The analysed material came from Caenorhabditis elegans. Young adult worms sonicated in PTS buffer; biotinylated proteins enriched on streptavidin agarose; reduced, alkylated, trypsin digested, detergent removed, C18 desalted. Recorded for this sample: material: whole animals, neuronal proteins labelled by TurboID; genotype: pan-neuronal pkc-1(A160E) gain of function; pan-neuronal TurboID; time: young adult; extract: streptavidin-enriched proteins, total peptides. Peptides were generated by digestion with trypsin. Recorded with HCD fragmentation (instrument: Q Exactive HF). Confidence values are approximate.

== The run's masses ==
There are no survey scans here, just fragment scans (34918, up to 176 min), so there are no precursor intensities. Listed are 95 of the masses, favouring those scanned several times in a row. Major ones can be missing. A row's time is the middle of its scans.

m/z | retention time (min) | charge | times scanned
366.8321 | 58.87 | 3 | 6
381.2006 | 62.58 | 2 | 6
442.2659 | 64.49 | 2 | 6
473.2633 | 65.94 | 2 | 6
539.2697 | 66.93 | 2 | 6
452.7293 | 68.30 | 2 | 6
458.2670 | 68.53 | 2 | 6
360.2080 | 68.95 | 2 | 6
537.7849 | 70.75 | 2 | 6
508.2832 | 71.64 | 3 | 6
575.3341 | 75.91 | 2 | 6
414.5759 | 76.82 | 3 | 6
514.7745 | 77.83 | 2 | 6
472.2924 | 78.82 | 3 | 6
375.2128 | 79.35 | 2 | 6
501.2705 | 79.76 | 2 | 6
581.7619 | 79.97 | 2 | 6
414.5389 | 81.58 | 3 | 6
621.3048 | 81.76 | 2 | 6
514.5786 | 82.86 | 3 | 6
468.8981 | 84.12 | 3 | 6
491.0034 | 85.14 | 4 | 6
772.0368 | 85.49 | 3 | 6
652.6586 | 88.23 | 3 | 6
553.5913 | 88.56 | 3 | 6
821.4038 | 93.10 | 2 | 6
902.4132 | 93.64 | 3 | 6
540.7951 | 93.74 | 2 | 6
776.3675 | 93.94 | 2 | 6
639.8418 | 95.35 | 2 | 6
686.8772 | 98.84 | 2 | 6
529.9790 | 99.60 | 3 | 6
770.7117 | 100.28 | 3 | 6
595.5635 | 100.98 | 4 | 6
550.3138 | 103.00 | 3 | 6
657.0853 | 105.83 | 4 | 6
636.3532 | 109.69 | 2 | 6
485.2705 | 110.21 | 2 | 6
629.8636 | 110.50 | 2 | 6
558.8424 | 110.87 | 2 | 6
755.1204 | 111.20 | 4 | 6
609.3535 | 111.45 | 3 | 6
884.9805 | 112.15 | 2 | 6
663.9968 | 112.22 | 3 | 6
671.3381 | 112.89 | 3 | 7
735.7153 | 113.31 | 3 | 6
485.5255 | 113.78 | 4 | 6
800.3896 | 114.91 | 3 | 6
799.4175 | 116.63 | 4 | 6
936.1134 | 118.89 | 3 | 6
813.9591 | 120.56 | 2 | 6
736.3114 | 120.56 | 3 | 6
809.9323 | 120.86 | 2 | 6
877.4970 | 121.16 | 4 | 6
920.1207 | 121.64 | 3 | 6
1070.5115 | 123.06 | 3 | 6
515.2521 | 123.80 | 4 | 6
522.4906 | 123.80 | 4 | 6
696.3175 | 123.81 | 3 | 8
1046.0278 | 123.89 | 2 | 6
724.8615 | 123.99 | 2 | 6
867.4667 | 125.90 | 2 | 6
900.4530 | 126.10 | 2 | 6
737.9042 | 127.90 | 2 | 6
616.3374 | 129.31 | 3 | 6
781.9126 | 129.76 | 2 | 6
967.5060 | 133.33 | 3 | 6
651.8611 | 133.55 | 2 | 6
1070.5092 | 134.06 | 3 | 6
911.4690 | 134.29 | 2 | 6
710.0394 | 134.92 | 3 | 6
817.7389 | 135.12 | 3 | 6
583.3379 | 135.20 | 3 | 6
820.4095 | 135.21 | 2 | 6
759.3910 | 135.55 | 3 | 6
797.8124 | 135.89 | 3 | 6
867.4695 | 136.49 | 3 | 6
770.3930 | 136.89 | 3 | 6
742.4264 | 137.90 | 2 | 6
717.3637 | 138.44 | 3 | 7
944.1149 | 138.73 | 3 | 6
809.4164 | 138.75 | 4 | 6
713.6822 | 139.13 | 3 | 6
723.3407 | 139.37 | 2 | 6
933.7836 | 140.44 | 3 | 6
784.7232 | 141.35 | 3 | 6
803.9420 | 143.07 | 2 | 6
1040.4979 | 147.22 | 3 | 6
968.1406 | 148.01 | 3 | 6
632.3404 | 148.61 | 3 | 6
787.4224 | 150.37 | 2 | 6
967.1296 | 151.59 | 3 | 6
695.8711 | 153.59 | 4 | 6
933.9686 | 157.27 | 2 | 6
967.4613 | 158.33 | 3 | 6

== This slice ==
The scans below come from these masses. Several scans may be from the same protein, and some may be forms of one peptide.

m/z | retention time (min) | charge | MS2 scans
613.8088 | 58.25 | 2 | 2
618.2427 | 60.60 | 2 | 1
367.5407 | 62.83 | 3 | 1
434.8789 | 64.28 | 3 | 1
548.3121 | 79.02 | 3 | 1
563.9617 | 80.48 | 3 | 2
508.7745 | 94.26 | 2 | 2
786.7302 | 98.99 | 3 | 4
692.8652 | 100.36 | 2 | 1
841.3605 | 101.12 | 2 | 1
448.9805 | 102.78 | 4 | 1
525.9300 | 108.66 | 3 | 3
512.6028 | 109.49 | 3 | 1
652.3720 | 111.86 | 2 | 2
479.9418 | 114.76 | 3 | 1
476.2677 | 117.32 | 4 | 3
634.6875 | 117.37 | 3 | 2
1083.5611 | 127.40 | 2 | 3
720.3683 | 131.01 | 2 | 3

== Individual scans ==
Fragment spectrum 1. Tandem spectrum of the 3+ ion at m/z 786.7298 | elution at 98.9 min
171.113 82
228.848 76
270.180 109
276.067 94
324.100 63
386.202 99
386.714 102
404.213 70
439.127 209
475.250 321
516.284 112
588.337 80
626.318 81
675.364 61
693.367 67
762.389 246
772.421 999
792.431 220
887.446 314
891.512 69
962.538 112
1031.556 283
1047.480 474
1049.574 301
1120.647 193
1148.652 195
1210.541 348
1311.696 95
Fragment matches: 404.213: y3+, 475.250: y4+, 588.337: y5+, 675.364: y6+, 772.421: y7+, 386.714: y7++, 887.446: y8+, 1047.480: y9+, 1210.541: y10+, 171.113: b2+, 270.180: b3+, 792.431: b8+, 891.512: b9+, 962.538: b10+, 1049.574: b11+, 1148.652: b12+, 1311.696: b13+, 386.202: y3-H2O+, 1031.556: b11-H2O+, 516.284: b11-H2O++, 1120.647: a12+, 276.067: C(cam)D internal, 324.100: YC(cam) internal, 439.127: YC(cam)D internal, 626.318: PSLAQE internal
Proposed peptide: IGVPRPGDVASVYC(cam)DPSLAQEK (99%)

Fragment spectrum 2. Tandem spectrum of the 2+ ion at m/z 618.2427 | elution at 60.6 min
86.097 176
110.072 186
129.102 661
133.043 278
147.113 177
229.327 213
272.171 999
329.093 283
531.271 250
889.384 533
Fragment matches: 272.171: y2+, 531.271: y4+, 889.384: y8+, 329.093: b3-H2O+, 133.043: Imm-C(cam)
Proposed peptide: EGC(cam)GDDAC(cam)VPR (90%)

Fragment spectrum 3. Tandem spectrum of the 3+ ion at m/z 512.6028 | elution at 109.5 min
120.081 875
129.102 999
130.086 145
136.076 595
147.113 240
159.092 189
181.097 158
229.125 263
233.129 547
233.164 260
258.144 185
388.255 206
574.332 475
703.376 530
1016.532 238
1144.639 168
Fragment matches: 147.113: y1+, 388.255: y3+, 574.332: y4+, 703.376: y5+, 1016.532: y8+, 1144.639: y9+, 129.102: y1-H2O+, 130.086: y1-NH3+, 258.144: y2-NH3+, 136.076: Imm-Y, 159.092: Imm-W
Proposed peptide: MPYKEAIEWLQK (99%)

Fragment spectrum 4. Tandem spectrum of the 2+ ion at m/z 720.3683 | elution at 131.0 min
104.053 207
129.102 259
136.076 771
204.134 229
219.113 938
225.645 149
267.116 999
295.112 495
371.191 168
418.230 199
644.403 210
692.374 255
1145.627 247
Fragment matches: 204.134: y2+, 418.230: y4+, 644.403: y6+, 1145.627: y10+, 295.112: b2+, 129.102: y1-H2O+, 267.116: a2+, 371.191: EQI internal, 104.053: Imm-M, 136.076: Imm-Y
Proposed peptide: YMMEQILIDVGK (90%)

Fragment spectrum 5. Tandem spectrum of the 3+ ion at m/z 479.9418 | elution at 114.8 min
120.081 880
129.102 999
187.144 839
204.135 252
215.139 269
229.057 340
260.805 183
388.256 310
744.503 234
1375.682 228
Fragment matches: 204.135: y2+, 388.256: y4+, 129.102: y1-H2O+, 120.081: Imm-F
Proposed peptide: KIFDFGTLQLAGK (60%)

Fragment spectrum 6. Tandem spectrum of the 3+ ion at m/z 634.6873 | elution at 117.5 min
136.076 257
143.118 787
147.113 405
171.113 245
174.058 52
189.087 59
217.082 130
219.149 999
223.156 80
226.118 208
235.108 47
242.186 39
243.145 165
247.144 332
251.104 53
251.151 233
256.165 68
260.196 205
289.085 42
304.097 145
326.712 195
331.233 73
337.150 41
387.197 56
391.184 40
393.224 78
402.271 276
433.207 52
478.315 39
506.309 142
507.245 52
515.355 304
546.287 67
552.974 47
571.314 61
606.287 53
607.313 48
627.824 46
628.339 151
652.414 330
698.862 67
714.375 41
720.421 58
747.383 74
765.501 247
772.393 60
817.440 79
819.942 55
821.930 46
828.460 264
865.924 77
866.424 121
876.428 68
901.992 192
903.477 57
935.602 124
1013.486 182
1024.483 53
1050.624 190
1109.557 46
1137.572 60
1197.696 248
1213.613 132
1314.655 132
Fragment matches: 147.113: y1+, 260.196: y2+, 331.233: y3+, 402.271: y4+, 515.355: y5+, 652.414: y6+, 326.712: y6++, 765.501: y7+, 935.602: y9+, 1050.624: y10+, 1197.696: y11+, 720.421: y13++, 828.460: y15++, 901.992: y16++, 247.144: b2+, 1024.483: b9+, 821.930: b15++, 242.186: y2-H2O+, 819.942: y15-NH3++, 219.149: a2+, 143.118: GI-CO internal, 171.113: GI internal, 189.087: SE-CO internal, 217.082: SE internal, 223.156: IH-CO internal, 235.108: FS internal, 243.145: NK internal, 251.151: IH internal, 256.165: LAA internal, 393.224: HLAA internal, 433.207: FDGI internal
Proposed peptide: VFSENKFDGIIHLAALK (99%)

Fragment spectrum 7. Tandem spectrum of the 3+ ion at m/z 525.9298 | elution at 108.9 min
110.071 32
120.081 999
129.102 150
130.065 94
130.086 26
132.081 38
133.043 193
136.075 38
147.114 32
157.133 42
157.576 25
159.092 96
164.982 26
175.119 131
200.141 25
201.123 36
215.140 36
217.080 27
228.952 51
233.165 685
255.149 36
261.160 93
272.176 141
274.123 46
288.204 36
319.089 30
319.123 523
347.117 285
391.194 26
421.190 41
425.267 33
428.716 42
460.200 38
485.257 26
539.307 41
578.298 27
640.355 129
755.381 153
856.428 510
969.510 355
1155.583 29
Fragment matches: 175.119: y1+, 288.204: y2+, 425.267: y3+, 539.307: y4+, 640.355: y5+, 755.381: y6+, 856.428: y7+, 428.716: y7++, 969.510: y8+, 485.257: y8++, 1155.583: y9+, 578.298: y9++, 261.160: b2+, 421.190: b3+, 233.165: a2+, 215.140: LT internal, 217.080: TD internal, 274.123: IC(cam) internal, 319.123: C(cam)W-CO internal, 347.117: C(cam)W internal, 460.200: IC(cam)W internal, 110.071: Imm-H, 120.081: Imm-F, 133.043: Imm-C(cam), 159.092: Imm-W
Proposed peptide: FIC(cam)WLTDTNHIR (99%)

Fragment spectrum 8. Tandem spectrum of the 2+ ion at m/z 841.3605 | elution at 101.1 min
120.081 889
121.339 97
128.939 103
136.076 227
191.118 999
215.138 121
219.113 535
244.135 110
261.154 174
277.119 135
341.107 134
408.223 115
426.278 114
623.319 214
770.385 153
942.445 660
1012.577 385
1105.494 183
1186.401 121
Fragment matches: 261.154: y2+, 408.223: y3+, 623.319: y5+, 770.385: y6+, 942.445: y8+, 1105.494: y9+, 219.113: b2+, 191.118: a2+, 277.119: FE internal, 120.081: Imm-F, 136.076: Imm-Y
Proposed peptide: AFENDYGDFSQFNK (99%)

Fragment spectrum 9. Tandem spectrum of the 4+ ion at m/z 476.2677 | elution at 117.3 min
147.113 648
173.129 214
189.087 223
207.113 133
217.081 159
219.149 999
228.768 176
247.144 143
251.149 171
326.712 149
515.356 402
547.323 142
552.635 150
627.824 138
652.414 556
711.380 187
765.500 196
The same neutral mass as scan 6, in a different charge state and at about the same time. Shared peaks include that scan's b2+, y1+, y5+, y6+, y6++ and y7+.
Fragment matches: 147.113: y1+, 515.356: y5+, 652.414: y6+, 326.712: y6++, 765.500: y7+, 552.635: y15+++, 247.144: b2+, 219.149: a2+, 189.087: SE-CO internal, 217.081: SE internal, 251.149: IH internal
Proposed peptide: VFSENKFDGIIHLAALK (90%)

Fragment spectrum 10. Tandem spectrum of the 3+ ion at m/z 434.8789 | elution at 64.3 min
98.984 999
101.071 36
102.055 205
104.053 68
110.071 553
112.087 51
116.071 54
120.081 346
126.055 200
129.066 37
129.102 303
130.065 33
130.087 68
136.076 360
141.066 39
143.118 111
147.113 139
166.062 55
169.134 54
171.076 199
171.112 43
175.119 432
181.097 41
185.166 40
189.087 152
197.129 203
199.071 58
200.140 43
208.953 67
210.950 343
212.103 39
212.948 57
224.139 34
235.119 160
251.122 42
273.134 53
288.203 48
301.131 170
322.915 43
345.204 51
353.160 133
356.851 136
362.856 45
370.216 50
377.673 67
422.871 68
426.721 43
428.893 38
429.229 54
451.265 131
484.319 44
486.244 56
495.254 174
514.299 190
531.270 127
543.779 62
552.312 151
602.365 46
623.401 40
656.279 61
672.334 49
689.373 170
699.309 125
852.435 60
Fragment matches: 175.119: y1+, 288.203: y2+, 451.265: y3+, 552.312: y4+, 689.373: y5+, 852.435: y6+, 426.721: y6++, 495.254: y7++, 543.779: y8++, 362.856: y8+++, 486.244: y7-H2O++, 199.071: b2-H2O+, 102.055: a1+, 189.087: a2+, 110.071: Imm-H, 112.087: Imm-R-NH3, 136.076: Imm-Y
Proposed peptide: ESPHYHTYLR (99%)

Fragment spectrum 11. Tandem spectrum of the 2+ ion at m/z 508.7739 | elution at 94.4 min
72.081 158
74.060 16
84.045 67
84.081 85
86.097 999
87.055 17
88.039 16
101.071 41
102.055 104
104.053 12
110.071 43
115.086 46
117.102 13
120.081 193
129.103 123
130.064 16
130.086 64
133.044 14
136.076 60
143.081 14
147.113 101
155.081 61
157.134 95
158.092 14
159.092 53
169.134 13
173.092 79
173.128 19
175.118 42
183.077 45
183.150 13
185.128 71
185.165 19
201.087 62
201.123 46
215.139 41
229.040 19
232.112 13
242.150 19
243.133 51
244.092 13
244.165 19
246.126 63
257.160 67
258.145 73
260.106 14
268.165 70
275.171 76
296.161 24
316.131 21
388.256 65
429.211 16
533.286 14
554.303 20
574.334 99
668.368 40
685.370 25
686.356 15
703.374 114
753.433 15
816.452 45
Relative to scan 3, the neutral mass is about 519.25 Da lighter. Recurring here: scan 3's y1+, y3+, y4+ and y5+.
Fragment matches: 147.113: y1+, 275.171: y2+, 388.256: y3+, 574.334: y4+, 703.374: y5+, 201.087: b2+, 129.103: y1-H2O+, 130.086: y1-NH3+, 257.160: y2-H2O+, 258.145: y2-NH3+, 685.370: y5-H2O+, 686.356: y5-NH3+, 183.077: b2-H2O+, 296.161: b3-H2O+, 102.055: a1+, 173.092: a2+, 157.134: AI-CO internal, 185.128: AI internal, 215.139: IE-CO internal, 242.150: LQ internal, 243.133: IE internal, 316.131: EW internal, 429.211: IEW internal, 84.045: Imm-E-H2O, 84.081: Imm-K-NH3, 86.097: Imm-L/I, 101.071: Imm-Q, 159.092: Imm-W
Proposed peptide: EAIEWLQK (99%)

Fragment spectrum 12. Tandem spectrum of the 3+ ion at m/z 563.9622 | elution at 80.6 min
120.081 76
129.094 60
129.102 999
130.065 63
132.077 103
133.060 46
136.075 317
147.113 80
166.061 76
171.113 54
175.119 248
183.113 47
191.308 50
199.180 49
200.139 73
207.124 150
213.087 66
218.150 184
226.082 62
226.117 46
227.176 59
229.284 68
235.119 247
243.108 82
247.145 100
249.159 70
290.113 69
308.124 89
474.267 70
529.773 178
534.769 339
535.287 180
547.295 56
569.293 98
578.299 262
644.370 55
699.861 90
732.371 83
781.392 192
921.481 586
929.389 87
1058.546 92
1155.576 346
Fragment matches: 175.119: y1+, 474.267: y4+, 644.370: y6+, 921.481: y9+, 1058.546: y10+, 529.773: y10++, 578.299: y11++, 699.861: y14++, 781.392: y15++, 535.287: b5+, 569.293: y11-H2O++, 171.113: GL internal, 207.124: PH-CO internal, 235.119: PH internal, 290.113: YGS-H2O internal, 308.124: YGS internal, 136.075: Imm-Y
Proposed peptide: KYGSVPHGGYGLGLER (99%)

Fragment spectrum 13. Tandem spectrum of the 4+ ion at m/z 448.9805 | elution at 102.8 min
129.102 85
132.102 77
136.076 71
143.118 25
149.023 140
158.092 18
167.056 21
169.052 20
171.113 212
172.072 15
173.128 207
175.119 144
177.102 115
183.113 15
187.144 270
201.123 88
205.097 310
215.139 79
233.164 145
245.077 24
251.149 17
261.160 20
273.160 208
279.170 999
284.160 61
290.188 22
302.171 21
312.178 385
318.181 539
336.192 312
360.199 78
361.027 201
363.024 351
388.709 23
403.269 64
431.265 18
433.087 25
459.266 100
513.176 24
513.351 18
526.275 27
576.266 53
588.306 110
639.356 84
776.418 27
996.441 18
Fragment matches: 175.119: y1+, 312.178: y2+, 526.275: y4+, 639.356: y5+, 776.418: y6+, 388.709: y6++, 576.266: y9++, 215.139: b2+, 302.171: b3+, 158.092: y1-NH3+, 205.097: y3-H2O++, 284.160: b3-H2O+, 187.144: a2+, 513.176: DEMH internal
Proposed peptide: TLSLAGVDEMHLVDHR (99%)

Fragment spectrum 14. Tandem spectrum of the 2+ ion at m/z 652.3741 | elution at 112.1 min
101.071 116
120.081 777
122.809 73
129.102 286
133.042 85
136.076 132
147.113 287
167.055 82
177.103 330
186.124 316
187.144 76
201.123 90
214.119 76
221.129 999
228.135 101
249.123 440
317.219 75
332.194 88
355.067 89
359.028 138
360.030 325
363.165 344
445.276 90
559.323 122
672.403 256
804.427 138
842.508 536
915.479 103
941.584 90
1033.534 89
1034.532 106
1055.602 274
Fragment matches: 147.113: y1+, 332.194: y3+, 445.276: y4+, 559.323: y5+, 672.403: y6+, 842.508: y8+, 941.584: y9+, 249.123: b2+, 363.165: b3+, 129.102: y1-H2O+, 221.129: a2+, 186.124: NV-CO internal, 214.119: NV internal, 228.135: IN internal, 120.081: Imm-F
Proposed peptide: TFNVGIINLANK (99%)

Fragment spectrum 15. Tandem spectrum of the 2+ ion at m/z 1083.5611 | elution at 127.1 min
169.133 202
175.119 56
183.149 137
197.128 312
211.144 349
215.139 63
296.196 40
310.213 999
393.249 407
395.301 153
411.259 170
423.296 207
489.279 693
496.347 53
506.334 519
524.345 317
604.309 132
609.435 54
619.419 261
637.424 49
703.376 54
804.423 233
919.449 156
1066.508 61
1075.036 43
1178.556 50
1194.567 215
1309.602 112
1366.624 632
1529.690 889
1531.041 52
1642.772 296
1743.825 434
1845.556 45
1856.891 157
Fragment matches: 175.119: y1+, 489.279: y5+, 604.309: y6+, 703.376: y7+, 804.423: y8+, 919.449: y9+, 1066.508: y10+, 1194.567: y11+, 1309.602: y12+, 1366.624: y13+, 1529.690: y14+, 1642.772: y15+, 1743.825: y16+, 1856.891: y17+, 211.144: b2+, 310.213: b3+, 423.296: b4+, 524.345: b5+, 637.424: b6+, 506.334: b5-H2O+, 619.419: b6-H2O+, 183.149: a2+, 395.301: a4+, 496.347: a5+, 609.435: a6+, 1075.036: precursor-NH3++, 169.133: PV-CO internal, 197.128: PV internal, 215.139: LT internal, 411.259: PVLT internal
Proposed peptide: LPVLTIYGDQFDTVDGTGVR (99%)

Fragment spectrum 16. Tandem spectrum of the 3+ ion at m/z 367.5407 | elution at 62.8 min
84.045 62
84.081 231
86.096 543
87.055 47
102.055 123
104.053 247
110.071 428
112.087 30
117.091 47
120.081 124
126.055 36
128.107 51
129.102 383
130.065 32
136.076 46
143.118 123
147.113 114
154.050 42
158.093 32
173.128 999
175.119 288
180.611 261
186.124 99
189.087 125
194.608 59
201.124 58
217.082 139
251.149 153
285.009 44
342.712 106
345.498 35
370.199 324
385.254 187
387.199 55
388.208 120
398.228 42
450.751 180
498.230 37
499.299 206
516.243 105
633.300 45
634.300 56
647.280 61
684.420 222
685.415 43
Fragment matches: 175.119: y1+, 385.254: y3+, 499.299: y4+, 684.420: y6+, 342.712: y6++, 450.751: y8++, 201.124: b2+, 158.093: y1-NH3+, 398.228: y7-H2O++, 173.128: a2+, 186.124: GK internal, 189.087: SE-CO internal, 217.082: SE internal, 84.045: Imm-E-H2O, 84.081: Imm-K-NH3, 86.096: Imm-L/I, 87.055: Imm-N, 102.055: Imm-E, 112.087: Imm-R-NH3
Proposed peptide: SISEGKNPLR (99%)

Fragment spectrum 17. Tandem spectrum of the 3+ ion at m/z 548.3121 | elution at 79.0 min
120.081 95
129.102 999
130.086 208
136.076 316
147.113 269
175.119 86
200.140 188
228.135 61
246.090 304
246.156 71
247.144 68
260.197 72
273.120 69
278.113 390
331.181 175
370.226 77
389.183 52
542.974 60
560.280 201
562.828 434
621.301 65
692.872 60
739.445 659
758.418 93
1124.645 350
Fragment matches: 147.113: y1+, 260.197: y2+, 1124.645: y10+, 562.828: y10++, 129.102: y1-H2O+, 130.086: y1-NH3+, 389.183: b3-NH3+, 136.076: Imm-Y
Proposed peptide: KYNLPTGVRPEQIK (60%)

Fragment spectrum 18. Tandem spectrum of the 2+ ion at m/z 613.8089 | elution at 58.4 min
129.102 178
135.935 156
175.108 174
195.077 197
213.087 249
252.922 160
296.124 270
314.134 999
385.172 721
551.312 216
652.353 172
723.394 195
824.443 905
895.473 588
Fragment matches: 551.312: y5+, 652.353: y6+, 723.394: y7+, 824.443: y8+, 895.473: y9+, 129.102: y1-H2O+, 213.087: b2-H2O+, 314.134: b3-H2O+, 385.172: b4-H2O+
Proposed peptide: (ac)-STTATATTTTTK (90%)

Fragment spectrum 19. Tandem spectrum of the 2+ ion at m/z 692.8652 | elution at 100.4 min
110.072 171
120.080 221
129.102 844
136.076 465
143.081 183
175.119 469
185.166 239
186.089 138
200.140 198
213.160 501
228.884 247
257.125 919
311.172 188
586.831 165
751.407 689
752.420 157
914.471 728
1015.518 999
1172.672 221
Fragment matches: 175.119: y1+, 751.407: y6+, 914.471: y7+, 1015.518: y8+, 143.081: b2+, 257.125: b3+, 186.089: AN internal, 120.080: Imm-F, 136.076: Imm-Y
Proposed peptide: AANLTYTSLQFR (99%)

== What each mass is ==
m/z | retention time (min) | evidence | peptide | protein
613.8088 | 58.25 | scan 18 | (ac)-STTATATTTTTK | Small subunit of serine palmitoyltransferase (Q1ZXU7)
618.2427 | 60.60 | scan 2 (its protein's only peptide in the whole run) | EGC(cam)GDDAC(cam)VPR | Histidine phosphatase family protein (Q9BL94) (rests on one peptide)
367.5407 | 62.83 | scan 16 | SISEGKNPLR | aos-1
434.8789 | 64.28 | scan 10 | ESPHYHTYLR | Nucleolar protein 16 (A0A4V0IKJ7)
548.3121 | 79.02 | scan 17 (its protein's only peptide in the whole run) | KYNLPTGVRPEQIK (uncertain) | hsp-17, if the peptide is right (rests on one peptide)
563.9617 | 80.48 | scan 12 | KYGSVPHGGYGLGLER | nars-1
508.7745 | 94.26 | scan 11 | EAIEWLQK | nars-1
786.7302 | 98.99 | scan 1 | IGVPRPGDVASVYC(cam)DPSLAQEK | gale-1
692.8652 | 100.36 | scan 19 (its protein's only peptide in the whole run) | AANLTYTSLQFR | cpt-1 (rests on one peptide)
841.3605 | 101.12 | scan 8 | AFENDYGDFSQFNK | Small subunit of serine palmitoyltransferase (Q1ZXU7)
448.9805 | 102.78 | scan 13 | TLSLAGVDEMHLVDHR | aos-1
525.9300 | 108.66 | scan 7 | FIC(cam)WLTDTNHIR | nars-1
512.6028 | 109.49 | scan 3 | MPYKEAIEWLQK | nars-1
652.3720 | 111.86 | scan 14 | TFNVGIINLANK | ttr-59
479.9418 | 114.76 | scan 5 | KIFDFGTLQLAGK (uncertain) | ttr-8, if the peptide is right
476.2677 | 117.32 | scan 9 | VFSENKFDGIIHLAALK | gale-1
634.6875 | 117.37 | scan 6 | VFSENKFDGIIHLAALK | gale-1
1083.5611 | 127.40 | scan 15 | LPVLTIYGDQFDTVDGTGVR | gale-1
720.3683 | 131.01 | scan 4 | YMMEQILIDVGK | gale-1

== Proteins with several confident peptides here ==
- Scans 1, 4, 6, 9 and 15: 4 peptides of UDP-glucose 4-epimerase (gale-1, Q564Q1). These scans cover residues 76-92, 163-174, 221-240 and 299-320 of its 349 residues.
- Scans 3, 7, 11 and 12: 4 peptides of Asparagine--tRNA ligase, cytoplasmic (nars-1, Q19722). These scans cover residues 388-399 and 504-531 of its 545 residues.
- Scans 8 and 18: 2 peptides of Small subunit of serine palmitoyltransferase (CELE_F13H10.8, Q1ZXU7). These scans cover residues 2-27 of its 80 residues.
- Scans 13 and 16: 2 peptides of SUMO-activating enzyme subunit aos-1 (aos-1, Q17820). These scans cover residues 46-61 and 314-323 of its 343 residues.